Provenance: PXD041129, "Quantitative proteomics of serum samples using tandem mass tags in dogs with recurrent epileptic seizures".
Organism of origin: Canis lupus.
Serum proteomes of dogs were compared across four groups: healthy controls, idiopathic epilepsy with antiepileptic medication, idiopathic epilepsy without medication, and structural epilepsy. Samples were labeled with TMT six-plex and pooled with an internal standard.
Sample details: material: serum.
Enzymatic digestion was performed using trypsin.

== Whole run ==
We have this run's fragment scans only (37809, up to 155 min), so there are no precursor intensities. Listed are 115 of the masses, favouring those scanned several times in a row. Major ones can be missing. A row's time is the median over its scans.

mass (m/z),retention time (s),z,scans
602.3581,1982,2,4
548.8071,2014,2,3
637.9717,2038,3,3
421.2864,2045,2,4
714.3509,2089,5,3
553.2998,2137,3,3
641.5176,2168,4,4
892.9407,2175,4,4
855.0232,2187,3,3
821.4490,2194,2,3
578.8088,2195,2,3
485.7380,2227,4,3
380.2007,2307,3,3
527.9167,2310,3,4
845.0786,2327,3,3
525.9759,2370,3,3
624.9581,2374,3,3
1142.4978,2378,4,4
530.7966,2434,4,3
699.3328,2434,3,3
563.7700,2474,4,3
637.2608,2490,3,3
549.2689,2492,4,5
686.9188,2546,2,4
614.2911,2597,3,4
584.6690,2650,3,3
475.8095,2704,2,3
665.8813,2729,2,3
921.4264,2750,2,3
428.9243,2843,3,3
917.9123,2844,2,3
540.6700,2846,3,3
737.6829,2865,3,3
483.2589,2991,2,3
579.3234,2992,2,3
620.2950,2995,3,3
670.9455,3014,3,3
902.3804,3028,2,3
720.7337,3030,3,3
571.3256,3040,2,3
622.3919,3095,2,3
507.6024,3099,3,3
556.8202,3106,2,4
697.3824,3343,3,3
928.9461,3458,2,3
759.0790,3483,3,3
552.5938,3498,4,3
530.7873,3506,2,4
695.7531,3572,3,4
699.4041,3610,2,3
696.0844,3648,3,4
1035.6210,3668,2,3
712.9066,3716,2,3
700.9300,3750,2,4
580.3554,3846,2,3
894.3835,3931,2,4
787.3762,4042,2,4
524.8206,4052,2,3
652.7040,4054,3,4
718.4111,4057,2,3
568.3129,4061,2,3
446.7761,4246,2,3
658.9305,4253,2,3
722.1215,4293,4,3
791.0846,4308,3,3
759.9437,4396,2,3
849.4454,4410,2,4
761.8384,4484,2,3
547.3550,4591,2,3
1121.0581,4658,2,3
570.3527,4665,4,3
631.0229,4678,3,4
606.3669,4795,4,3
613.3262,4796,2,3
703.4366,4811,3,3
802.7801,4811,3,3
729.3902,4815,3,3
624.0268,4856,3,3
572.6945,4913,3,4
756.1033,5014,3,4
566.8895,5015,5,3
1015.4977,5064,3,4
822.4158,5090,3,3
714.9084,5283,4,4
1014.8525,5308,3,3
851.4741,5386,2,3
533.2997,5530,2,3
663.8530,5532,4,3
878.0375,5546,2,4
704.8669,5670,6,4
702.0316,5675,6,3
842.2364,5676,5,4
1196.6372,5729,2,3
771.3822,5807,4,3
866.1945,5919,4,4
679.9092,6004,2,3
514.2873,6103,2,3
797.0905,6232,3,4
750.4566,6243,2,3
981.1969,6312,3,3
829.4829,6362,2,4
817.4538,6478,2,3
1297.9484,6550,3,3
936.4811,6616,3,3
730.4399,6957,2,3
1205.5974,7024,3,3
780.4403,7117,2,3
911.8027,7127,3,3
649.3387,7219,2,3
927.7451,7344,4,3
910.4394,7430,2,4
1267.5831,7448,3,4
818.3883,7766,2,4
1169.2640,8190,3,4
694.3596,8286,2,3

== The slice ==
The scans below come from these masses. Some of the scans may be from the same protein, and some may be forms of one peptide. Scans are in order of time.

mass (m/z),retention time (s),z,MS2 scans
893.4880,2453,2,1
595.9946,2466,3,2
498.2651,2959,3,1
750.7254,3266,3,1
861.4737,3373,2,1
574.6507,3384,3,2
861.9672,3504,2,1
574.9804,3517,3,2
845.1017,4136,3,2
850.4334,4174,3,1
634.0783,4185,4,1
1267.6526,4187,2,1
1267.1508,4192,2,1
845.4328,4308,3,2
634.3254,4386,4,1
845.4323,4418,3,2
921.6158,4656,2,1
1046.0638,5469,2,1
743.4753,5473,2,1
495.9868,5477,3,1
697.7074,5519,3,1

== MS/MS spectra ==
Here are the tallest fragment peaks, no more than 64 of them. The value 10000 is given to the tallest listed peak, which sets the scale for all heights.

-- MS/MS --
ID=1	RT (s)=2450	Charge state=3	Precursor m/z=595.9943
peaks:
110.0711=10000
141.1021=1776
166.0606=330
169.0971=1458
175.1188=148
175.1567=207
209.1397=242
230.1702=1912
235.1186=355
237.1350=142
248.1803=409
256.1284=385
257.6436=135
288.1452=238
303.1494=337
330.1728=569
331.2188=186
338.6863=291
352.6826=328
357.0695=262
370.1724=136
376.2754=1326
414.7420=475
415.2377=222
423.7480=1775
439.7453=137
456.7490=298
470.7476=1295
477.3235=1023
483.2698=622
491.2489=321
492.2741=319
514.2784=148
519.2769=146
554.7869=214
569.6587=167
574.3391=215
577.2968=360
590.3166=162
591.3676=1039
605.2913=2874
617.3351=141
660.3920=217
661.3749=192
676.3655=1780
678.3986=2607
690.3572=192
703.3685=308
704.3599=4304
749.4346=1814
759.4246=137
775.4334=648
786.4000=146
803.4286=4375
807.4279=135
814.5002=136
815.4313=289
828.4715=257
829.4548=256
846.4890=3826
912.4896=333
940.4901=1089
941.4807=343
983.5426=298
Likeliest peptide: (tmt)-TC(cam)NVVHPASNTK(tmt)
Reliability: 99%
Not ruled out: none
Interpreted peaks:
m/z 110.0711: imm H
m/z 141.1021: int(PA-CO)
m/z 169.0971: int(PA)
m/z 209.1397: int(VH-CO)
m/z 230.1702: whole tag
m/z 235.1186: int(HP)
m/z 237.1350: int(VH)
m/z 256.1284: int(PAS)
m/z 331.2188: b1
m/z 370.1724: int(PASN)
m/z 376.2754: y1
m/z 414.7420: y6-H2O 2+
m/z 415.2377: y6-NH3 2+
m/z 423.7480: y6 2+
m/z 470.7476: b6 2+
m/z 477.3235: y2
m/z 483.2698: y7-H2O 2+
m/z 491.2489: b2
m/z 492.2741: y7 2+
m/z 519.2769: b7 2+
m/z 554.7869: b8 2+
m/z 574.3391: y3-NH3
m/z 577.2968: a3
m/z 590.3166: precursor-NH3 3+
m/z 591.3676: y3
m/z 605.2913: b3
m/z 660.3920: y4-H2O
m/z 661.3749: y4-NH3
m/z 676.3655: a4
m/z 678.3986: y4
m/z 704.3599: b4
m/z 749.4346: y5
m/z 775.4334: a5
m/z 786.4000: b5-NH3
m/z 803.4286: b5
m/z 828.4715: y6-H2O
m/z 829.4548: y6-NH3
m/z 846.4890: y6
m/z 912.4896: a6
m/z 940.4901: b6
m/z 983.5426: y7

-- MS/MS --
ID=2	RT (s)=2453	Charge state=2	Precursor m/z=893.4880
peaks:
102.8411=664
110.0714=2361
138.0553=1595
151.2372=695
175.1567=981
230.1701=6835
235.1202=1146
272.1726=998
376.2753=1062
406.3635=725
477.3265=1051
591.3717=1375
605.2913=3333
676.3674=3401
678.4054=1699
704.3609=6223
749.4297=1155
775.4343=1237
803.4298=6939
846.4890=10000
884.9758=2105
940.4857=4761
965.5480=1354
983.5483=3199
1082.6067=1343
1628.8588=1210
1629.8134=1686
Same neutral mass as scan 1, in a different charge state and at about the same time. The peaks in common include that scan's b6, y1, y2, y3, y4, y5, y6 and y7.
Likeliest peptide: (tmt)-TC(cam)NVVHPASNTK(tmt)
Reliability: 99%
Not ruled out: none
Interpreted peaks:
m/z 110.0714: imm H
m/z 230.1701: whole tag
m/z 235.1202: int(HP)
m/z 376.2753: y1
m/z 477.3265: y2
m/z 591.3717: y3
m/z 605.2913: b3
m/z 676.3674: a4
m/z 678.4054: y4
m/z 704.3609: b4
m/z 749.4297: y5
m/z 775.4343: a5
m/z 803.4298: b5
m/z 846.4890: y6
m/z 884.9758: precursor-NH3 2+
m/z 940.4857: b6
m/z 965.5480: y7-H2O
m/z 983.5483: y7
m/z 1082.6067: y8

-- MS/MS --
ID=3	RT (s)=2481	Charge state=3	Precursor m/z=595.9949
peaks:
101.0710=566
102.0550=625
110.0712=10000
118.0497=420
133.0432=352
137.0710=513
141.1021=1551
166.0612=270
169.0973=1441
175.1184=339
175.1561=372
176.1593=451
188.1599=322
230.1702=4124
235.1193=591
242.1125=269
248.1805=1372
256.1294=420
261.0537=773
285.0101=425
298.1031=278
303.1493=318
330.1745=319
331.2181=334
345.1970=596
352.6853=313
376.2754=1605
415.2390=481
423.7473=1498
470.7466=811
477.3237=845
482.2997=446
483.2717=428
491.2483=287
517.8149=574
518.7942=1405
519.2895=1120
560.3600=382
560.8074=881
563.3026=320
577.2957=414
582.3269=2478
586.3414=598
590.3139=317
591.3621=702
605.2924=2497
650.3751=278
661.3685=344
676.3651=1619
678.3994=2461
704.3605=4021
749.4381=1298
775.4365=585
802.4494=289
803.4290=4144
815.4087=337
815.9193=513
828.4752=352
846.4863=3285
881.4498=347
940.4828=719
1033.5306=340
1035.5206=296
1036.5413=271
The same neutral mass as scan 2, in a different charge state and at about the same time. Recurring here: that scan's b5, b6, y1, y2, y3, y4, y5 and y6.
Likeliest peptide: (tmt)-TC(cam)NVVHPASNTK(tmt)
Reliability: 99%
Not ruled out: none
Interpreted peaks:
m/z 110.0712: imm H
m/z 133.0432: imm C(cam)
m/z 141.1021: int(PA-CO)
m/z 169.0973: int(PA)
m/z 230.1702: whole tag
m/z 235.1193: int(HP)
m/z 256.1294: int(PAS)
m/z 331.2181: b1
m/z 376.2754: y1
m/z 415.2390: y6-NH3 2+
m/z 423.7473: y6 2+
m/z 470.7466: b6 2+
m/z 477.3237: y2
m/z 483.2717: y7-H2O 2+
m/z 491.2483: b2
m/z 577.2957: a3
m/z 590.3139: precursor-NH3 3+
m/z 591.3621: y3
m/z 605.2924: b3
m/z 661.3685: y4-NH3
m/z 676.3651: a4
m/z 678.3994: y4
m/z 704.3605: b4
m/z 749.4381: y5
m/z 775.4365: a5
m/z 803.4290: b5
m/z 828.4752: y6-H2O
m/z 846.4863: y6
m/z 940.4828: b6

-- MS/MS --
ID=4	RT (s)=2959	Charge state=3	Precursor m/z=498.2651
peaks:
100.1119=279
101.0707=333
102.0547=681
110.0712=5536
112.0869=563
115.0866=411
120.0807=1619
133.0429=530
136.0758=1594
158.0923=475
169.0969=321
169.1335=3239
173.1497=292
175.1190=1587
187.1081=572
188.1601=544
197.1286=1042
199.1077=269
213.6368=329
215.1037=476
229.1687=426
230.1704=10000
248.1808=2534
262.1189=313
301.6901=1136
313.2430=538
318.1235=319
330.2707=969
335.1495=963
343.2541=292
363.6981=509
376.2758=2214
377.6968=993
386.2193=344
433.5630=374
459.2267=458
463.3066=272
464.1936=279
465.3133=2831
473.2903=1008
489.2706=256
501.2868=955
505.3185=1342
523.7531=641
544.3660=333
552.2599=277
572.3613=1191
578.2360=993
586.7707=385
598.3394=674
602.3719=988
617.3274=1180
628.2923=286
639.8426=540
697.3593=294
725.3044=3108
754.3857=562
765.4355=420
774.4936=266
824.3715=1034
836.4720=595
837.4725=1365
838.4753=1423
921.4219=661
Likeliest peptide: VDK(tmt)PVFNEC(cam)R
Reliability: 99%
Not ruled out: none
Interpreted peaks:
m/z 102.0547: imm E
m/z 112.0869: imm R-NH3
m/z 120.0807: imm F
m/z 133.0429: imm C(cam)
m/z 158.0923: y1-NH3
m/z 175.1190: y1
m/z 187.1081: a2
m/z 215.1037: b2
m/z 230.1704: whole tag
m/z 318.1235: y2-NH3
m/z 335.1495: y2
m/z 464.1936: y3
m/z 544.3660: a3
m/z 572.3613: b3
m/z 578.2360: y4
m/z 639.8426: y8 2+
m/z 697.3593: y9 2+
m/z 725.3044: y5
m/z 824.3715: y6
m/z 921.4219: y7

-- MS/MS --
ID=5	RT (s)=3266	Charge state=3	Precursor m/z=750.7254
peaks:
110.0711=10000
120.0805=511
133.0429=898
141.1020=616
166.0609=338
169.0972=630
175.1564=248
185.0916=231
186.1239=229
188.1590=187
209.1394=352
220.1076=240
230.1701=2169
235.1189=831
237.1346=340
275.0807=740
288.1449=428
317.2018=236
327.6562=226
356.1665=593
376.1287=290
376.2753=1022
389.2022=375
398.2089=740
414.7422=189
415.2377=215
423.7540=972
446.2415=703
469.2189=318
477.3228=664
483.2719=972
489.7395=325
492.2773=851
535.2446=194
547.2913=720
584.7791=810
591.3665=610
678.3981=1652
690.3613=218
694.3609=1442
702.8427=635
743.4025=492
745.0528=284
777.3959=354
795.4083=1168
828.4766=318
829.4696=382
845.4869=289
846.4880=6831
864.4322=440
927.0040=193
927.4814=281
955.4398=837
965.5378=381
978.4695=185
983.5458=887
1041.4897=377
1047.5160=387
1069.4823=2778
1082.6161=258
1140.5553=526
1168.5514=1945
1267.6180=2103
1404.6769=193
Relative to scan 3, the neutral mass is about 464.19 Da heavier. The peaks in common include that scan's y1, y2, y3, y4 and y6. Moved by the same mass: that scan's b1 to 795.4083 (b5 here), b2 to 955.4398 (b6 here), b3 to 1069.4823 (b7 here), b4 to 1168.5514 (b8 here), b5 to 1267.6180 (b9 here).
Likeliest peptide: (tmt)-SETFTC(cam)NVVHPASNTK(tmt)
Reliability: 99%
Not ruled out: none
Interpreted peaks:
m/z 110.0711: imm H
m/z 120.0805: imm F
m/z 133.0429: imm C(cam)
m/z 141.1020: int(PA-CO)
m/z 169.0972: int(PA)
m/z 209.1394: int(VH-CO)
m/z 230.1701: whole tag
m/z 235.1189: int(HP)
m/z 237.1346: int(VH)
m/z 275.0807: int(C(cam)N)
m/z 317.2018: b1
m/z 376.1287: int(TC(cam)N)
m/z 376.2753: y1
m/z 414.7422: y6-H2O 2+
m/z 415.2377: y6-NH3 2+
m/z 446.2415: b2
m/z 477.3228: y2
m/z 483.2719: y7-H2O 2+
m/z 492.2773: y7 2+
m/z 547.2913: b3
m/z 591.3665: y3
m/z 678.3981: y4
m/z 694.3609: b4
m/z 702.8427: b10 2+
m/z 745.0528: precursor-NH3 3+
m/z 777.3959: b5-H2O
m/z 795.4083: b5
m/z 828.4766: y6-H2O
m/z 846.4880: y6
m/z 955.4398: b6
m/z 965.5378: y7-H2O
m/z 983.5458: y7
m/z 1041.4897: a7
m/z 1069.4823: b7
m/z 1082.6161: y8
m/z 1140.5553: a8
m/z 1168.5514: b8
m/z 1267.6180: b9
m/z 1404.6769: b10

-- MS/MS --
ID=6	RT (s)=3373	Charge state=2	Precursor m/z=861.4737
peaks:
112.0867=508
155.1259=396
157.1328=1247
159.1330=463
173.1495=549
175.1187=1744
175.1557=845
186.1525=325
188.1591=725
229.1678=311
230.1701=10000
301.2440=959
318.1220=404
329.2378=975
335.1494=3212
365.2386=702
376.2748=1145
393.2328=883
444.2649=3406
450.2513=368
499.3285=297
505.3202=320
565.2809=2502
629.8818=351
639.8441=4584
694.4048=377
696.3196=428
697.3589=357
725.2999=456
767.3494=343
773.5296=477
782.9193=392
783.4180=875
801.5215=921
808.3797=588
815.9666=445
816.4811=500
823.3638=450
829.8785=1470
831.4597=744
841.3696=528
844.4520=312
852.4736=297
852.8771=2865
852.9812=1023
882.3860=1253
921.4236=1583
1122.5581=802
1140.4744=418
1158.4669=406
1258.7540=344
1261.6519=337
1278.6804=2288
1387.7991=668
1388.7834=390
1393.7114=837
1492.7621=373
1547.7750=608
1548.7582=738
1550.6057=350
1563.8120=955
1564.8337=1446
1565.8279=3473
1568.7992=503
Relative to scan 4, this peptide measures about 229.16 Da heavier. Recurring here: that scan's y1, y2, y5, y7, y8 2+ and y9 2+. Moved by the same mass: that scan's b2 to 444.2649, b3 to 801.5215.
Likeliest peptide: (tmt)-VDK(tmt)PVFNEC(cam)R
Reliability: 99%
Not ruled out: none
Interpreted peaks:
m/z 112.0867: imm R-NH3
m/z 175.1187: y1
m/z 230.1701: whole tag
m/z 301.2440: a1
m/z 318.1220: y2-NH3
m/z 329.2378: b1
m/z 335.1494: y2
m/z 444.2649: b2
m/z 499.3285: b5 2+
m/z 629.8818: b7 2+
m/z 639.8441: y8 2+
m/z 694.4048: b8 2+
m/z 697.3589: y9 2+
m/z 725.2999: y5
m/z 773.5296: a3
m/z 801.5215: b3
m/z 852.4736: precursor-H2O 2+
m/z 921.4236: y7
m/z 1258.7540: b7
m/z 1261.6519: y8-NH3
m/z 1278.6804: y8
m/z 1387.7991: b8
m/z 1393.7114: y9

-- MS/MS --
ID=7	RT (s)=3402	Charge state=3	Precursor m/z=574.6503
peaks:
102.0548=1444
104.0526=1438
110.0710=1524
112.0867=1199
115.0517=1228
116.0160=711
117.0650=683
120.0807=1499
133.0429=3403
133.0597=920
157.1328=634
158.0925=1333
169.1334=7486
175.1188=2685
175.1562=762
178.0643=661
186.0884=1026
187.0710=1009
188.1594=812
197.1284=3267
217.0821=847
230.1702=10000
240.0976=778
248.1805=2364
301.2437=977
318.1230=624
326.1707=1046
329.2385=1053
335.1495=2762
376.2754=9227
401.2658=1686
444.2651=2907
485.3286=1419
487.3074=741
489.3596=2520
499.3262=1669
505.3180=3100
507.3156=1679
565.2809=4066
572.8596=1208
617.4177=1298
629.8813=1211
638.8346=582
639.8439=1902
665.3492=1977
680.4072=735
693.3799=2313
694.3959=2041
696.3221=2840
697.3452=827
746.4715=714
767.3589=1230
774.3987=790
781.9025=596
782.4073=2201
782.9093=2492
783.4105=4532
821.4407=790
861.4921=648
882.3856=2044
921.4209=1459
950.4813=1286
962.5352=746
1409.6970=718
Same neutral mass as scan 6, in a different charge state and at about the same time. Recurring here: that scan's b2, b5 2+, b7 2+, b8 2+, y1, y2, y7 and y8 2+.
Likeliest peptide: (tmt)-VDK(tmt)PVFNEC(cam)R
Reliability: 99%
Not ruled out: none
Interpreted peaks:
m/z 102.0548: imm E
m/z 112.0867: imm R-NH3
m/z 120.0807: imm F
m/z 133.0429: imm C(cam)
m/z 158.0925: y1-NH3
m/z 175.1188: y1
m/z 230.1702: whole tag
m/z 301.2437: a1
m/z 318.1230: y2-NH3
m/z 329.2385: b1
m/z 335.1495: y2
m/z 401.2658: b3 2+
m/z 444.2651: b2
m/z 499.3262: b5 2+
m/z 572.8596: b6 2+
m/z 629.8813: b7 2+
m/z 639.8439: y8 2+
m/z 694.3959: b8 2+
m/z 921.4209: y7

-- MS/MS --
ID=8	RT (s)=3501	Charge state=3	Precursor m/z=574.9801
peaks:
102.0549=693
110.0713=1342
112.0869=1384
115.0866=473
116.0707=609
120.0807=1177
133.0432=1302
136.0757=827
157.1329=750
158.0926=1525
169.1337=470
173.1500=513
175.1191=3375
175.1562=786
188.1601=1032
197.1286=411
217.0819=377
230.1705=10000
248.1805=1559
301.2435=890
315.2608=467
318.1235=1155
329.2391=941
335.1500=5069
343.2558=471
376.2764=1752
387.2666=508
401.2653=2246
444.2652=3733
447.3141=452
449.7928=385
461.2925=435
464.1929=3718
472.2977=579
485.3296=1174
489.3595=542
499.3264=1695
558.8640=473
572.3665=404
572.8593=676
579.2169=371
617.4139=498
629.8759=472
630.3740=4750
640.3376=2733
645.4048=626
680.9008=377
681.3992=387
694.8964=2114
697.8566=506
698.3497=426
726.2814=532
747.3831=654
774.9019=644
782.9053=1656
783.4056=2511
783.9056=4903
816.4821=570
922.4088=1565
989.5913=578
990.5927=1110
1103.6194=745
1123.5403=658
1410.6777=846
Relative to scan 6, this peptide measures about 0.99 Da heavier. The peaks in common include that scan's b1, b2, b5 2+, y1 and y2. Shifted by that mass, divided by the ion's charge: that scan's b7 2+ to 630.3740, b8 2+ to 694.8964, y5 to 726.2814, y7 to 922.4088, y8 2+ to 640.3376.
Likeliest peptide: (tmt)-VDK(tmt)PVFN(deam)EC(cam)R
Reliability: 99%
Not ruled out: none
Interpreted peaks:
m/z 102.0549: imm E
m/z 112.0869: imm R-NH3
m/z 120.0807: imm F
m/z 133.0432: imm C(cam)
m/z 158.0926: y1-NH3
m/z 169.1337: int(PV-CO)
m/z 175.1191: y1
m/z 197.1286: int(PV)
m/z 230.1705: whole tag
m/z 301.2435: a1
m/z 318.1235: y2-NH3
m/z 329.2391: b1
m/z 335.1500: y2
m/z 401.2653: b3 2+
m/z 444.2652: b2
m/z 449.7928: b4 2+
m/z 464.1929: y3
m/z 499.3264: b5 2+
m/z 572.8593: b6 2+
m/z 579.2169: y4
m/z 630.3740: b7 2+
m/z 640.3376: y8 2+
m/z 694.8964: b8 2+
m/z 697.8566: y9 2+
m/z 726.2814: y5
m/z 922.4088: y7

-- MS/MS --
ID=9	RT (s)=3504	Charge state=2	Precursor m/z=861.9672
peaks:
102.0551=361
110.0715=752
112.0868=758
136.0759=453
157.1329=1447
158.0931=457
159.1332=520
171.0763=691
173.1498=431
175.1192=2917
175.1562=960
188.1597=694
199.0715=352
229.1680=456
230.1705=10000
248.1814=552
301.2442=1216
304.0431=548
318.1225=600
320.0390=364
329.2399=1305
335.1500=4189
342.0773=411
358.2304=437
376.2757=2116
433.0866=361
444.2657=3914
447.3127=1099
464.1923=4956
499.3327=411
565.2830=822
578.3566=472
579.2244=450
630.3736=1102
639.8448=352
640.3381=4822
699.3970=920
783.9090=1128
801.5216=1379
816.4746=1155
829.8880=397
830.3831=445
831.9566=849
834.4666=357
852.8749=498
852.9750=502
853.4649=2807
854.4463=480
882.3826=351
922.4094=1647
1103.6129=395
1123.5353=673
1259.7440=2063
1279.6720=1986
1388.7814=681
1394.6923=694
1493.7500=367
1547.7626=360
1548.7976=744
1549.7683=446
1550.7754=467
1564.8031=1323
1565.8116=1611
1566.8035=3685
Same neutral mass as scan 8, in a different charge state and at about the same time. Recurring here: scan 8's b5 2+, b7 2+, y1, y2, y3, y4, y7 and y8 2+.
Likeliest peptide: (tmt)-VDK(tmt)PVFN(deam)EC(cam)R
Reliability: 99%
Not ruled out: none
Interpreted peaks:
m/z 102.0551: imm E
m/z 112.0868: imm R-NH3
m/z 158.0931: y1-NH3
m/z 175.1192: y1
m/z 230.1705: whole tag
m/z 301.2442: a1
m/z 318.1225: y2-NH3
m/z 329.2399: b1
m/z 335.1500: y2
m/z 444.2657: b2
m/z 464.1923: y3
m/z 499.3327: b5 2+
m/z 579.2244: y4
m/z 630.3736: b7 2+
m/z 640.3381: y8 2+
m/z 801.5216: b3
m/z 922.4094: y7
m/z 1259.7440: b7
m/z 1279.6720: y8
m/z 1388.7814: b8
m/z 1394.6923: y9
m/z 1548.7976: b9

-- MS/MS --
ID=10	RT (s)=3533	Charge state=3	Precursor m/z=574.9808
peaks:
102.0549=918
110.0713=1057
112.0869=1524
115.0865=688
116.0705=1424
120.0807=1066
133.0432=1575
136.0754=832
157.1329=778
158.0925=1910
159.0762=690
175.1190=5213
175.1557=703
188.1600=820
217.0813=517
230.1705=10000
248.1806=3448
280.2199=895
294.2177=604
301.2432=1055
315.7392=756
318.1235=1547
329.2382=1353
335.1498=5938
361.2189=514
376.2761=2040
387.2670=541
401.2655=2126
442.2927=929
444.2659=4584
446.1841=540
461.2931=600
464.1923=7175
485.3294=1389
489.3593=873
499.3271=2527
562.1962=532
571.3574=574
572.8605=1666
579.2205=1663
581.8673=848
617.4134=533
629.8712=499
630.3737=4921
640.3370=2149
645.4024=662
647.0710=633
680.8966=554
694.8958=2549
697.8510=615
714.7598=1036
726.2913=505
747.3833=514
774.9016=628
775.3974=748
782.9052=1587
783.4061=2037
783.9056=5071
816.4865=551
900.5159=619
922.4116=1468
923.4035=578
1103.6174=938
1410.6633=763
The same neutral mass as scan 9, in a different charge state and at about the same time. The peaks in common include that scan's b5 2+, b7 2+, y1, y2, y3, y4, y7 and y8 2+.
Likeliest peptide: (tmt)-VDK(tmt)PVFN(deam)EC(cam)R
Reliability: 99%
Not ruled out: none
Interpreted peaks:
m/z 102.0549: imm E
m/z 112.0869: imm R-NH3
m/z 120.0807: imm F
m/z 133.0432: imm C(cam)
m/z 158.0925: y1-NH3
m/z 175.1190: y1
m/z 230.1705: whole tag
m/z 301.2432: a1
m/z 318.1235: y2-NH3
m/z 329.2382: b1
m/z 335.1498: y2
m/z 401.2655: b3 2+
m/z 444.2659: b2
m/z 446.1841: y3-H2O
m/z 464.1923: y3
m/z 499.3271: b5 2+
m/z 562.1962: y4-NH3
m/z 572.8605: b6 2+
m/z 579.2205: y4
m/z 630.3737: b7 2+
m/z 640.3370: y8 2+
m/z 694.8958: b8 2+
m/z 697.8510: y9 2+
m/z 726.2913: y5
m/z 922.4116: y7

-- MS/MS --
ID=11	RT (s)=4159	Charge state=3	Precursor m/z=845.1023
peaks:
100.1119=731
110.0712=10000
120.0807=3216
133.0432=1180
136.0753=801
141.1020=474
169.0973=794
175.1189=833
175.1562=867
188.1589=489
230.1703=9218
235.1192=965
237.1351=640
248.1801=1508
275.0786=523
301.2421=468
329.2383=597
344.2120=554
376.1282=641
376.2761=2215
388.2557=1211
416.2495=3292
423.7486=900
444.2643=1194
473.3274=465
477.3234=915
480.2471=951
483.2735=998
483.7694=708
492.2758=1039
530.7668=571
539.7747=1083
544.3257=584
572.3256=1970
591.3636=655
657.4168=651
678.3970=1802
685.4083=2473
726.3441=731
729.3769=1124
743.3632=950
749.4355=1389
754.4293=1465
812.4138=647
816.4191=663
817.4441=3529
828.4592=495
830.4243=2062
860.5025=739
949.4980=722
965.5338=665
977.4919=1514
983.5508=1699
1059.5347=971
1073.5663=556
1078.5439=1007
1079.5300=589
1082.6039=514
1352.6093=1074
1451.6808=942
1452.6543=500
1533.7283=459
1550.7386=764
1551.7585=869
Relative to scan 5, this peptide measures about 283.13 Da heavier. Recurring here: scan 5's y1, y2, y3, y4, y7, y7 2+ and y8. Shifted by that mass: that scan's b2 to 729.3769 (b4 here), b3 to 830.4243 (b5 here), b4 to 977.4919 (b6 here), b5 to 1078.5439 (b7 here), b7 to 1352.6093 (b9 here).
Likeliest peptide: (tmt)-WPSETFTC(cam)NVVHPASNTK(tmt)
Reliability: 99%
Not ruled out: none
Interpreted peaks:
m/z 110.0712: imm H
m/z 120.0807: imm F
m/z 133.0432: imm C(cam)
m/z 141.1020: int(PA-CO)
m/z 169.0973: int(PA)
m/z 230.1703: whole tag
m/z 235.1192: int(HP)
m/z 237.1351: int(VH)
m/z 275.0786: int(C(cam)N)
m/z 376.1282: int(TC(cam)N)
m/z 376.2761: y1
m/z 388.2557: a1
m/z 416.2495: b1
m/z 423.7486: y6 2+
m/z 477.3234: y2
m/z 483.2735: y7-H2O 2+
m/z 483.7694: y7-NH3 2+
m/z 492.2758: y7 2+
m/z 591.3636: y3
m/z 678.3970: y4
m/z 729.3769: b4
m/z 749.4355: y5
m/z 812.4138: b5-H2O
m/z 830.4243: b5
m/z 949.4980: a6
m/z 965.5338: y7-H2O
m/z 977.4919: b6
m/z 983.5508: y7
m/z 1059.5347: y17 2+
m/z 1078.5439: b7
m/z 1082.6039: y8
m/z 1352.6093: b9
m/z 1451.6808: b10
m/z 1533.7283: b11-NH3
m/z 1550.7386: b11

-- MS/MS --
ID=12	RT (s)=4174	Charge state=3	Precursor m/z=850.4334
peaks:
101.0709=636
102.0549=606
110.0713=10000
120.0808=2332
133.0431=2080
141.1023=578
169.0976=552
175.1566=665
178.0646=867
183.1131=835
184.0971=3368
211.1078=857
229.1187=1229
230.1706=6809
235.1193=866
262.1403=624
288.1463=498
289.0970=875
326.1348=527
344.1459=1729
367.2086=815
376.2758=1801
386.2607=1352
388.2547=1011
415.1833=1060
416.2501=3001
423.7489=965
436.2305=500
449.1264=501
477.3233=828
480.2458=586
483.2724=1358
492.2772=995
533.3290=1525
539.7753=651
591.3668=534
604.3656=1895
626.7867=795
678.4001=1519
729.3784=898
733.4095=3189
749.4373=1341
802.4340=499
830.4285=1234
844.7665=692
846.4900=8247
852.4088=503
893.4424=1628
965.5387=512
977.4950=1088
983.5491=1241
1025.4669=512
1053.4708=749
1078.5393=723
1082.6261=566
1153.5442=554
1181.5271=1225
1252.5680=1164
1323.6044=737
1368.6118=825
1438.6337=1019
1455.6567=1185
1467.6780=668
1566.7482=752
Likeliest peptide: not identified

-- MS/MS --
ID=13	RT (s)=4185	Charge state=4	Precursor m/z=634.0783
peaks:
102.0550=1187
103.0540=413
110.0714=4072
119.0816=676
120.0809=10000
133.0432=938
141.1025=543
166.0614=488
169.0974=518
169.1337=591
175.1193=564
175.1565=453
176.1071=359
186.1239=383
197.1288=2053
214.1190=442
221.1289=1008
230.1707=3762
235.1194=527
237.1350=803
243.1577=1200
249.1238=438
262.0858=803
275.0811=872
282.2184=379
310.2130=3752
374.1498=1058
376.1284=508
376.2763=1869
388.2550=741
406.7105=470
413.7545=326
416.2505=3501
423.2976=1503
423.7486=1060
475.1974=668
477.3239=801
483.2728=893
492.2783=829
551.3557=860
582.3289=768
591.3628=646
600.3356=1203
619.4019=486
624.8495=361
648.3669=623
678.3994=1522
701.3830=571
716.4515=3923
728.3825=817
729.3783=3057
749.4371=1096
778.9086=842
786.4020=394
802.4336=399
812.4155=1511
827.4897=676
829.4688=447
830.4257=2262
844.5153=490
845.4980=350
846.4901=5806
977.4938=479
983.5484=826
The same neutral mass as scan 11, at another charge and at about the same time. Shared peaks include scan 11's y1, y2, y3, y4, y5, y6 2+, y7 and y7 2+.
Likeliest peptide: (tmt)-WPSETFTC(cam)NVVHPASNTK(tmt)
Reliability: 99%
Not ruled out: none
Interpreted peaks:
m/z 102.0550: imm E
m/z 110.0714: imm H
m/z 120.0809: imm F
m/z 133.0432: imm C(cam)
m/z 141.1025: int(PA-CO)
m/z 169.0974: int(PA)
m/z 186.1239: int(NV-CO)
m/z 214.1190: int(NV)
m/z 221.1289: int(TF-CO)
m/z 230.1707: whole tag
m/z 235.1194: int(HP)
m/z 237.1350: int(VH)
m/z 249.1238: int(TF)
m/z 262.0858: int(TC(cam))
m/z 275.0811: int(C(cam)N)
m/z 374.1498: int(C(cam)NV)
m/z 376.1284: int(TC(cam)N)
m/z 376.2763: y1
m/z 388.2550: a1
m/z 416.2505: b1
m/z 423.7486: y6 2+
m/z 475.1974: int(TC(cam)NV)
m/z 477.3239: y2
m/z 483.2728: y7-H2O 2+
m/z 492.2783: y7 2+
m/z 582.3289: b3-H2O
m/z 591.3628: y3
m/z 600.3356: b3
m/z 648.3669: y10 2+
m/z 678.3994: y4
m/z 701.3830: a4
m/z 728.3825: y11 2+
m/z 729.3783: b4
m/z 749.4371: y5
m/z 778.9086: y12 2+
m/z 802.4336: a5
m/z 812.4155: b5-H2O
m/z 829.4688: y6-NH3
m/z 830.4257: b5
m/z 846.4901: y6
m/z 977.4938: b6
m/z 983.5484: y7

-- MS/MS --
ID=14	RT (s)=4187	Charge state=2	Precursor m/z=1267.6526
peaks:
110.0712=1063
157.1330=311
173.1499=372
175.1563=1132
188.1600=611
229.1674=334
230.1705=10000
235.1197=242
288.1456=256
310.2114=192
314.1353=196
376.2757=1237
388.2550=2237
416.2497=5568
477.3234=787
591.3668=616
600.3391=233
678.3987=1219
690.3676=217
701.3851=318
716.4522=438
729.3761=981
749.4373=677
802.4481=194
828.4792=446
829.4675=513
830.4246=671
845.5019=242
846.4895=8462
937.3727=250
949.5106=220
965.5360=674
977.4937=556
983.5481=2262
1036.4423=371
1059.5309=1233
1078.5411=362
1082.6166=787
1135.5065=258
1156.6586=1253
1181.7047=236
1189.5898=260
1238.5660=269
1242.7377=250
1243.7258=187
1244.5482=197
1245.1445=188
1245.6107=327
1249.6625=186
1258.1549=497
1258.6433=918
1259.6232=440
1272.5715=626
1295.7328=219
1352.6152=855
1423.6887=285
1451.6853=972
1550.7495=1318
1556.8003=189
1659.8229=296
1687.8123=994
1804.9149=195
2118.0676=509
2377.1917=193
Likeliest peptide: (tmt)-WPSETFTC(cam)NVVHPASNTK(tmt) at M+1
Reliability: 99%
Not ruled out: none
Interpreted peaks:
m/z 110.0712: imm H
m/z 230.1705: whole tag
m/z 235.1197: int(HP)
m/z 314.1353: int(PSE)
m/z 376.2757: y1
m/z 388.2550: a1
m/z 416.2497: b1
m/z 477.3234: y2
m/z 591.3668: y3
m/z 600.3391: b3
m/z 678.3987: y4
m/z 701.3851: a4
m/z 729.3761: b4
m/z 749.4373: y5
m/z 828.4792: y6-H2O
m/z 829.4675: y6-NH3
m/z 830.4246: b5
m/z 846.4895: y6
m/z 965.5360: y7-H2O
m/z 977.4937: b6
m/z 983.5481: y7
m/z 1059.5309: y17 2+
m/z 1078.5411: b7
m/z 1082.6166: y8
m/z 1238.5660: b8
m/z 1258.1549: precursor-H2O 2+
m/z 1258.6433: precursor-NH3 2+
m/z 1295.7328: y10
m/z 1352.6152: b9
m/z 1423.6887: a10
m/z 1451.6853: b10
m/z 1550.7495: b11
m/z 1556.8003: y12
m/z 1659.8229: a12
m/z 1687.8123: b12
m/z 1804.9149: y14
m/z 2118.0676: y17

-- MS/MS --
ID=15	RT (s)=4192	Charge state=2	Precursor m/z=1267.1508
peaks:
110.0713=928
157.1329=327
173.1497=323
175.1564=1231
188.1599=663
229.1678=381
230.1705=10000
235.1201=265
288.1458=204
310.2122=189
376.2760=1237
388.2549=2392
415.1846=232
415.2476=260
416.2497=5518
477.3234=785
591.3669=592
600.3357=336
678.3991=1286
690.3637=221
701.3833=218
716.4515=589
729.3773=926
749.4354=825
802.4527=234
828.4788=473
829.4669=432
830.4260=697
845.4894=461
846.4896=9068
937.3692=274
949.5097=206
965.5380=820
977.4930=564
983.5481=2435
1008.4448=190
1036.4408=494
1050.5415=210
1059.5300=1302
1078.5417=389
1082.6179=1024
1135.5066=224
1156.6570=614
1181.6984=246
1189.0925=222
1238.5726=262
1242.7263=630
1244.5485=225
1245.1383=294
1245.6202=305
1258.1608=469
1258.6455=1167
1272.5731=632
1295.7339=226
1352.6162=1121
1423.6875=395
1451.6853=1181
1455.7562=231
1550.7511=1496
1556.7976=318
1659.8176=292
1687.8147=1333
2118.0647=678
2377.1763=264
The same neutral mass as scan 11, at another charge. Shared peaks include that scan's y1, y2, y3, y4, y5, y7, y8 and y17 2+.
Likeliest peptide: (tmt)-WPSETFTC(cam)NVVHPASNTK(tmt)
Reliability: 99%
Not ruled out: none
Interpreted peaks:
m/z 110.0713: imm H
m/z 230.1705: whole tag
m/z 235.1201: int(HP)
m/z 376.2760: y1
m/z 388.2549: a1
m/z 415.1846: int(PSET)
m/z 416.2497: b1
m/z 477.3234: y2
m/z 591.3669: y3
m/z 600.3357: b3
m/z 678.3991: y4
m/z 701.3833: a4
m/z 729.3773: b4
m/z 749.4354: y5
m/z 828.4788: y6-H2O
m/z 829.4669: y6-NH3
m/z 830.4260: b5
m/z 846.4896: y6
m/z 965.5380: y7-H2O
m/z 977.4930: b6
m/z 983.5481: y7
m/z 1050.5415: a7
m/z 1059.5300: y17 2+
m/z 1078.5417: b7
m/z 1082.6179: y8
m/z 1238.5726: b8
m/z 1258.6455: precursor-NH3 2+
m/z 1295.7339: y10
m/z 1352.6162: b9
m/z 1423.6875: a10
m/z 1451.6853: b10
m/z 1455.7562: y11
m/z 1550.7511: b11
m/z 1556.7976: y12
m/z 1659.8176: a12
m/z 1687.8147: b12
m/z 2118.0647: y17

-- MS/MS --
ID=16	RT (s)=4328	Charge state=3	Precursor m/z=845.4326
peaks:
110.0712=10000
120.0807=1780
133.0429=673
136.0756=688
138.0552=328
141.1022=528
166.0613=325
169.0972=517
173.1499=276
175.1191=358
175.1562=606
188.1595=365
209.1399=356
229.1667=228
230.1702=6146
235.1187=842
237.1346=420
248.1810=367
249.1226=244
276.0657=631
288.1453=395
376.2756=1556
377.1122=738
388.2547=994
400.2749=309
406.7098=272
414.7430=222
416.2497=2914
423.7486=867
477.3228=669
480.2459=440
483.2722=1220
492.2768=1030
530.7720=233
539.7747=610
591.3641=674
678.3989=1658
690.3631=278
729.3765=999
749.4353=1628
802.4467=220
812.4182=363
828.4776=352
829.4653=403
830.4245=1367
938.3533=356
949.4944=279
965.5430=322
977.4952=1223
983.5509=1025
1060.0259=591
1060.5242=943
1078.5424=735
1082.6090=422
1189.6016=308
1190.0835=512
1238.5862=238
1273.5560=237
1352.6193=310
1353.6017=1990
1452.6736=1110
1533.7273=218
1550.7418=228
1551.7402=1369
Against scan 15, the neutral mass is about 0.99 Da heavier. Shared peaks include that scan's b7, y1, y2, y3, y4, y5, y7 and y8. Moved by the same mass, divided by the ion's charge: scan 15's b9 to 1353.6017, b10 to 1452.6736, b11 to 1551.7402, y17 2+ to 1060.0259.
Likeliest peptide: (tmt)-WPSETFTC(cam)N(deam)VVHPASNTK(tmt)
Reliability: 95%
Not ruled out: none
Interpreted peaks:
m/z 110.0712: imm H
m/z 120.0807: imm F
m/z 133.0429: imm C(cam)
m/z 141.1022: int(PA-CO)
m/z 169.0972: int(PA)
m/z 209.1399: int(VH-CO)
m/z 230.1702: whole tag
m/z 235.1187: int(HP)
m/z 237.1346: int(VH)
m/z 249.1226: int(TF)
m/z 276.0657: int(C(cam)N(deam))
m/z 376.2756: y1
m/z 377.1122: int(TC(cam)N(deam))
m/z 388.2547: a1
m/z 414.7430: y6-H2O 2+
m/z 416.2497: b1
m/z 423.7486: y6 2+
m/z 477.3228: y2
m/z 483.2722: y7-H2O 2+
m/z 492.2768: y7 2+
m/z 591.3641: y3
m/z 678.3989: y4
m/z 729.3765: b4
m/z 749.4353: y5
m/z 812.4182: b5-H2O
m/z 828.4776: y6-H2O
m/z 829.4653: y6-NH3
m/z 830.4245: b5
m/z 949.4944: a6
m/z 965.5430: y7-H2O
m/z 977.4952: b6
m/z 983.5509: y7
m/z 1060.0259: y17 2+
m/z 1060.5242: b7-H2O
m/z 1078.5424: b7
m/z 1082.6090: y8
m/z 1353.6017: b9
m/z 1452.6736: b10
m/z 1533.7273: b11-H2O
m/z 1551.7402: b11

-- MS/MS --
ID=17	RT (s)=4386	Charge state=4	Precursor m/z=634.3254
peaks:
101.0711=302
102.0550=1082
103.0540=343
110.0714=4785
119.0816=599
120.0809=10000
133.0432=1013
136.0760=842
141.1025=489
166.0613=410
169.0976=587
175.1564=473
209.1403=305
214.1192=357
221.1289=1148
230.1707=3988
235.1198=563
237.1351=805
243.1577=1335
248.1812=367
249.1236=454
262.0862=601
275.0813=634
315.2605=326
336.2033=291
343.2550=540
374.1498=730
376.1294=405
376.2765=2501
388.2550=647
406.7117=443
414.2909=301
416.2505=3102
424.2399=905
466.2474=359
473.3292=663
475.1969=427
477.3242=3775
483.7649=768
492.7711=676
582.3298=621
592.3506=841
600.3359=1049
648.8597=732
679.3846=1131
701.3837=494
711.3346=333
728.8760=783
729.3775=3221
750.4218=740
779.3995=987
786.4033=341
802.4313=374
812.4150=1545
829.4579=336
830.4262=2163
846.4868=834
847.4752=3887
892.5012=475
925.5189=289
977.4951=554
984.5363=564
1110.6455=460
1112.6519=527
The same neutral mass as scan 16, in a different charge state. A modification may sit on another residue here, which would move the fragments between the two sites. Shared peaks include that scan's b1, b4, b5, b6, y1 and y2.
Likeliest peptide: (tmt)-WPSETFTC(cam)NVVHPASN(deam)TK(tmt)
Reliability: 99%
Not ruled out: none
Interpreted peaks:
m/z 102.0550: imm E
m/z 110.0714: imm H
m/z 120.0809: imm F
m/z 133.0432: imm C(cam)
m/z 141.1025: int(PA-CO)
m/z 169.0976: int(PA)
m/z 209.1403: int(VH-CO)
m/z 214.1192: int(NV)
m/z 221.1289: int(TF-CO)
m/z 230.1707: whole tag
m/z 235.1198: int(HP)
m/z 237.1351: int(VH)
m/z 249.1236: int(TF)
m/z 262.0862: int(TC(cam))
m/z 275.0813: int(C(cam)N)
m/z 336.2033: int(VVH)
m/z 374.1498: int(C(cam)NV)
m/z 376.1294: int(TC(cam)N)
m/z 376.2765: y1
m/z 388.2550: a1
m/z 416.2505: b1
m/z 424.2399: y6 2+
m/z 475.1969: int(TC(cam)NV)
m/z 477.3242: y2
m/z 483.7649: y7-H2O 2+
m/z 492.7711: y7 2+
m/z 582.3298: b3-H2O
m/z 592.3506: y3
m/z 600.3359: b3
m/z 648.8597: y10 2+
m/z 679.3846: y4
m/z 701.3837: a4
m/z 728.8760: y11 2+
m/z 729.3775: b4
m/z 750.4218: y5
m/z 779.3995: y12 2+
m/z 802.4313: a5
m/z 812.4150: b5-H2O
m/z 829.4579: y6-H2O
m/z 830.4262: b5
m/z 847.4752: y6
m/z 977.4951: b6
m/z 984.5363: y7

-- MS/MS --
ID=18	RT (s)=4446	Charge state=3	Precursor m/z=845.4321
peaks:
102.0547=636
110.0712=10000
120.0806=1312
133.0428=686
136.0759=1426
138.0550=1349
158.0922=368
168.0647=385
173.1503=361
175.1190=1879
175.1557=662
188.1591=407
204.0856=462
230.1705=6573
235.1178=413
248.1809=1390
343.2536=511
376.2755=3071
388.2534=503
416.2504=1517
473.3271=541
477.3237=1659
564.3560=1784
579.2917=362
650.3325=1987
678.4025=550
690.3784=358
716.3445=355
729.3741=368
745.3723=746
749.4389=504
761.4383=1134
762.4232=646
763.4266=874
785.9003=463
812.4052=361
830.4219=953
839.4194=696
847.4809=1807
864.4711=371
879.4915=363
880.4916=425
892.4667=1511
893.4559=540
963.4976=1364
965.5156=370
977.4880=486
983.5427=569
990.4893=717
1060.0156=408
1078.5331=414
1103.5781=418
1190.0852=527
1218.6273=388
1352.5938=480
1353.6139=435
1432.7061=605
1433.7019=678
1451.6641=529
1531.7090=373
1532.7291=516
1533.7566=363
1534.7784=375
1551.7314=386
The same precursor as scan 16, but 2 min later. The peaks in common include scan 16's b9, b11, y1, y2, y4, y5, y7 and y17 2+.
Likeliest peptide: (tmt)-WPSETFTC(cam)N(deam)VVHPASNTK(tmt)
Reliability: 85%
Not ruled out: none
Interpreted peaks:
m/z 102.0547: imm E
m/z 110.0712: imm H
m/z 120.0806: imm F
m/z 133.0428: imm C(cam)
m/z 230.1705: whole tag
m/z 376.2755: y1
m/z 388.2534: a1
m/z 416.2504: b1
m/z 477.3237: y2
m/z 678.4025: y4
m/z 729.3741: b4
m/z 749.4389: y5
m/z 812.4052: b5-H2O
m/z 830.4219: b5
m/z 839.4194: precursor-H2O 3+
m/z 977.4880: b6
m/z 983.5427: y7
m/z 1060.0156: y17 2+
m/z 1078.5331: b7
m/z 1353.6139: b9
m/z 1551.7314: b11

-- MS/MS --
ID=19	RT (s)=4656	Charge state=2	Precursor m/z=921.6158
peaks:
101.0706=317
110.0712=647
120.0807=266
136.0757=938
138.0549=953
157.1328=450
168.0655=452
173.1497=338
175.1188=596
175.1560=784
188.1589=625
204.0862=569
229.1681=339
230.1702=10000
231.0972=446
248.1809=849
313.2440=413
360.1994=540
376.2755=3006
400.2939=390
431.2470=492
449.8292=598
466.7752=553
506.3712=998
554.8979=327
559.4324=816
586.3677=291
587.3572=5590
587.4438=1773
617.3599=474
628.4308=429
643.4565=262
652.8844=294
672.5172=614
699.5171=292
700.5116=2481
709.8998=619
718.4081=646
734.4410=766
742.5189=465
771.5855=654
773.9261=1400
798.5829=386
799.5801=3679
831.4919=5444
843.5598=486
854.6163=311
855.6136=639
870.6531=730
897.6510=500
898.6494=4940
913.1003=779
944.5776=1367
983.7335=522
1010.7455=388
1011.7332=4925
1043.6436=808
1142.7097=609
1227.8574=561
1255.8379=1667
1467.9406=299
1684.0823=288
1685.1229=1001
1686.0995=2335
Likeliest peptide: (tmt)-K(tmt)LVVLPFPNK(tmt)
Reliability: 99%
Not ruled out: none
Interpreted peaks:
m/z 120.0807: imm F
m/z 230.1702: whole tag
m/z 376.2755: y1
m/z 506.3712: b5 2+
m/z 554.8979: b6 2+
m/z 559.4324: a1
m/z 628.4308: b7 2+
m/z 672.5172: a2
m/z 700.5116: b2
m/z 734.4410: y4
m/z 771.5855: a3
m/z 799.5801: b3
m/z 831.4919: y5
m/z 870.6531: a4
m/z 898.6494: b4
m/z 913.1003: precursor-NH3 2+
m/z 944.5776: y6
m/z 983.7335: a5
m/z 1011.7332: b5
m/z 1043.6436: y7
m/z 1142.7097: y8

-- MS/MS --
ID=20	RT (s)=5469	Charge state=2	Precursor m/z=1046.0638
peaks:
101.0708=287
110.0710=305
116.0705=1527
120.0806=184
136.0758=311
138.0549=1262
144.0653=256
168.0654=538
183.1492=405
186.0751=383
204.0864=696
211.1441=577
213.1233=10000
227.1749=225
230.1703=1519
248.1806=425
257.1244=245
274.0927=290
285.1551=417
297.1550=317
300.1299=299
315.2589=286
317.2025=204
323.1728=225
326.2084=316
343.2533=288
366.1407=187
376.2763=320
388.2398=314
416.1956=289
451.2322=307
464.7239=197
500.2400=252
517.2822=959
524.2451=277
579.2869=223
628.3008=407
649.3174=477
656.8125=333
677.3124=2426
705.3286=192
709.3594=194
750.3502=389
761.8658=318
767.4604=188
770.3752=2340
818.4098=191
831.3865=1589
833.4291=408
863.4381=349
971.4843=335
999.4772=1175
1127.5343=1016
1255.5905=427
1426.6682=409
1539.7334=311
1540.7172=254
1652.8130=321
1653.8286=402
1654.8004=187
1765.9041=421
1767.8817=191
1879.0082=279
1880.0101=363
Likeliest peptide: (tmt)-SAEC(cam)PGPAQQGNLLILPP
Reliability: 99%
Not ruled out: none
Interpreted peaks:
m/z 101.0708: imm Q
m/z 116.0705: y1
m/z 183.1492: int(LP-CO)
m/z 211.1441: int(LP)
m/z 213.1233: y2
m/z 227.1749: int(LL)
m/z 230.1703: whole tag
m/z 257.1244: int(QQ)
m/z 285.1551: int(GNL)
m/z 297.1550: int(PAQ)
m/z 300.1299: int(QGN)
m/z 317.2025: b1
m/z 323.1728: int(PGPA)
m/z 326.2084: y3
m/z 388.2398: b2
m/z 451.2322: int(PGPAQ)
m/z 517.2822: b3
m/z 579.2869: int(PGPAQQ)
m/z 649.3174: a4
m/z 677.3124: b4
m/z 831.3865: b6
m/z 971.4843: a8
m/z 999.4772: b8
m/z 1127.5343: b9
m/z 1255.5905: b10
m/z 1426.6682: b12
m/z 1539.7334: b13
m/z 1652.8130: b14
m/z 1653.8286: b14 isotope
m/z 1765.9041: b15
m/z 1879.0082: b16
m/z 1880.0101: b16 isotope

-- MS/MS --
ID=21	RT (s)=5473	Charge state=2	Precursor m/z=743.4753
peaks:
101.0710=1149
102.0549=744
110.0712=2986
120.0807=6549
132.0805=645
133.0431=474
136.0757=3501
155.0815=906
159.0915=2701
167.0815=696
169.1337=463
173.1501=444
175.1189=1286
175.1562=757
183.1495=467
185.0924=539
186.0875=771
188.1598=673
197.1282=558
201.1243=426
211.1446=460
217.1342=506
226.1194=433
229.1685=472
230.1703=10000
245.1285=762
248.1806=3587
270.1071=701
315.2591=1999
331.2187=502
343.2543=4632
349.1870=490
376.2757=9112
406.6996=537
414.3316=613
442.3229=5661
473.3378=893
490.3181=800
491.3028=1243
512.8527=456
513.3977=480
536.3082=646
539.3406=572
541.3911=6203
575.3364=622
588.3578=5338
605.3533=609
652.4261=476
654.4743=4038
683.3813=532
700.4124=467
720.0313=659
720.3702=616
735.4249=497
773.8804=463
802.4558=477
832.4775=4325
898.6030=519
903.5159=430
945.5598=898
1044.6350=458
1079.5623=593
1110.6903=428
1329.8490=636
Likeliest peptide: (tmt)-LVVLPFPN(deam)K(tmt)
Reliability: 99%
Not ruled out: none
Interpreted peaks:
m/z 120.0807: imm F
m/z 183.1495: int(LP-CO)
m/z 211.1446: int(LP)
m/z 217.1342: int(PF-CO)
m/z 230.1703: whole tag
m/z 245.1285: int(PF)
m/z 315.2591: a1
m/z 343.2543: b1
m/z 376.2757: y1
m/z 414.3316: a2
m/z 442.3229: b2
m/z 491.3028: y2
m/z 513.3977: a3
m/z 541.3911: b3
m/z 588.3578: y3
m/z 654.4743: b4
m/z 735.4249: y4
m/z 832.4775: y5
m/z 898.6030: b6
m/z 945.5598: y6
m/z 1044.6350: y7

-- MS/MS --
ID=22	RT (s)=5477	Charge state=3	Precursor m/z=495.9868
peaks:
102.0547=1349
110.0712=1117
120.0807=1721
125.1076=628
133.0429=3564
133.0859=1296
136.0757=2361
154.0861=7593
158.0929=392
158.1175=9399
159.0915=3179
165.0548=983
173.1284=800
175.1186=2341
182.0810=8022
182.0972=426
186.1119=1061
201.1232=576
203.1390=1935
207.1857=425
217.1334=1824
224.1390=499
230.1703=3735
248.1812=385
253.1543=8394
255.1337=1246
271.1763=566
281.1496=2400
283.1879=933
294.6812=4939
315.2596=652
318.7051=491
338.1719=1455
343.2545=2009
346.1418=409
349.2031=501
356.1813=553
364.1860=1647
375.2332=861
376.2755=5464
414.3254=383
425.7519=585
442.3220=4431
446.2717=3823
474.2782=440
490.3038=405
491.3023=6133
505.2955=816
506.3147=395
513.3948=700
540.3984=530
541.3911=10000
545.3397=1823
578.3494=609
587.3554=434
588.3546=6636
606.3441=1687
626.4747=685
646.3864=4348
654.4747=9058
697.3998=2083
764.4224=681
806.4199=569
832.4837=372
The same neutral mass as scan 21, in a different charge state and at about the same time. Shared peaks include that scan's b1, b2, b3, b4, y1, y2, y3 and y5.
Likeliest peptide: (tmt)-LVVLPFPN(deam)K(tmt)
Reliability: 99%
Not ruled out: none
Interpreted peaks:
m/z 120.0807: imm F
m/z 230.1703: whole tag
m/z 294.6812: y3 2+
m/z 315.2596: a1
m/z 343.2545: b1
m/z 376.2755: y1
m/z 414.3254: a2
m/z 442.3220: b2
m/z 474.2782: y2-NH3
m/z 491.3023: y2
m/z 513.3948: a3
m/z 541.3911: b3
m/z 588.3546: y3
m/z 654.4747: b4
m/z 832.4837: y5

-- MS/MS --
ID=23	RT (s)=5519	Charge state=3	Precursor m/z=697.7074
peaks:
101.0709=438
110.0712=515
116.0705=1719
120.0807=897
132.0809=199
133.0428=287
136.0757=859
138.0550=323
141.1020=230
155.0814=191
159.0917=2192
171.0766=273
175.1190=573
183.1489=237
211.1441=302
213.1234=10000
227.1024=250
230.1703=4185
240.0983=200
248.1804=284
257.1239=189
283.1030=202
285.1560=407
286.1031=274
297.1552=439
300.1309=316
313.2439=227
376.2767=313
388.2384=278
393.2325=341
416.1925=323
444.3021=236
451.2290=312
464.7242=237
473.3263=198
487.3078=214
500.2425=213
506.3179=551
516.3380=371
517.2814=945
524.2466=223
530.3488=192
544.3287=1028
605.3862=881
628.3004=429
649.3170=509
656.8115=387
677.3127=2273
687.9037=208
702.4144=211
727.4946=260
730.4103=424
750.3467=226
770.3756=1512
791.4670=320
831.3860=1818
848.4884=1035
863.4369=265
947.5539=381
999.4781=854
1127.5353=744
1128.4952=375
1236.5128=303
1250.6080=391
The same neutral mass as scan 20, at another charge. Recurring here: scan 20's b2, b3, b4, b6, b8, b9, y1 and y2.
Likeliest peptide: (tmt)-SAEC(cam)PGPAQQGNLLILPP
Reliability: 90%
Not ruled out: none
Interpreted peaks:
m/z 101.0709: imm Q
m/z 116.0705: y1
m/z 133.0428: imm C(cam)
m/z 155.0814: int(PG)
m/z 183.1489: int(LP-CO)
m/z 211.1441: int(LP)
m/z 213.1234: y2
m/z 230.1703: whole tag
m/z 257.1239: int(QQ)
m/z 285.1560: int(GNL)
m/z 297.1552: int(PAQ)
m/z 300.1309: int(QGN)
m/z 388.2384: b2
m/z 451.2290: int(PGPAQ)
m/z 517.2814: b3
m/z 649.3170: a4
m/z 677.3127: b4
m/z 831.3860: b6
m/z 947.5539: y9-NH3
m/z 999.4781: b8
m/z 1127.5353: b9

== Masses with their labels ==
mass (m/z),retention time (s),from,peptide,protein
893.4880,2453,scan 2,(tmt)-TC(cam)NVVHPASNTK(tmt),Ig-like domain-containing protein (A0A8I3RZS1)
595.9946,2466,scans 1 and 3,(tmt)-TC(cam)NVVHPASNTK(tmt),Ig-like domain-containing protein (A0A8I3RZS1)
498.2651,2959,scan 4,VDK(tmt)PVFNEC(cam)R,Ig-like domain-containing protein (A0A8I3RZS1)
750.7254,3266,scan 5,(tmt)-SETFTC(cam)NVVHPASNTK(tmt),Ig-like domain-containing protein (A0A8I3RZS1)
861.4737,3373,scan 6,(tmt)-VDK(tmt)PVFNEC(cam)R,Ig-like domain-containing protein (A0A8I3RZS1)
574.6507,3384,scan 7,(tmt)-VDK(tmt)PVFNEC(cam)R,Ig-like domain-containing protein (A0A8I3RZS1)
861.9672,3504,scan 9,(tmt)-VDK(tmt)PVFN(deam)EC(cam)R,Ig-like domain-containing protein (A0A8I3RZS1)
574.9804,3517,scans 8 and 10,(tmt)-VDK(tmt)PVFN(deam)EC(cam)R,Ig-like domain-containing protein (A0A8I3RZS1)
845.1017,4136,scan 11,(tmt)-WPSETFTC(cam)NVVHPASNTK(tmt),Ig-like domain-containing protein (A0A8I3RZS1)
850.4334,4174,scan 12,unknown,-
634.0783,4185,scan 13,(tmt)-WPSETFTC(cam)NVVHPASNTK(tmt),Ig-like domain-containing protein (A0A8I3RZS1)
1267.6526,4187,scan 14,(tmt)-WPSETFTC(cam)NVVHPASNTK(tmt) at M+1,Ig-like domain-containing protein (A0A8I3RZS1)
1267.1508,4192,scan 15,(tmt)-WPSETFTC(cam)NVVHPASNTK(tmt),Ig-like domain-containing protein (A0A8I3RZS1)
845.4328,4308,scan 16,(tmt)-WPSETFTC(cam)N(deam)VVHPASNTK(tmt),Ig-like domain-containing protein (A0A8I3RZS1)
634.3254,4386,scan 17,(tmt)-WPSETFTC(cam)NVVHPASN(deam)TK(tmt),Ig-like domain-containing protein (A0A8I3RZS1)
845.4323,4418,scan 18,(tmt)-WPSETFTC(cam)N(deam)VVHPASNTK(tmt),Ig-like domain-containing protein (A0A8I3RZS1)
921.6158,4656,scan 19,(tmt)-K(tmt)LVVLPFPNK(tmt),FETUB
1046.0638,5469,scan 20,(tmt)-SAEC(cam)PGPAQQGNLLILPP,FETUB
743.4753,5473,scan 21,(tmt)-LVVLPFPN(deam)K(tmt),FETUB
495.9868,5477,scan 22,(tmt)-LVVLPFPN(deam)K(tmt),FETUB
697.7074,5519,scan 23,(tmt)-SAEC(cam)PGPAQQGNLLILPP,FETUB

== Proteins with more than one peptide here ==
- Scans 1, 2, 3, 4, 5, 6, 7, 8, 9, 10, 11, 13, 14, 15, 16, 17 and 18: 4 peptides of Ig-like domain-containing protein (A0A8I3RZS1). These scans cover residues 213-240 of its 468 residues.
- Scans 19, 20, 21, 22 and 23: 3 peptides of Fetuin B (FETUB, A0A8P0P135). These scans cover residues 355-364 and 368-385 of its 385 residues.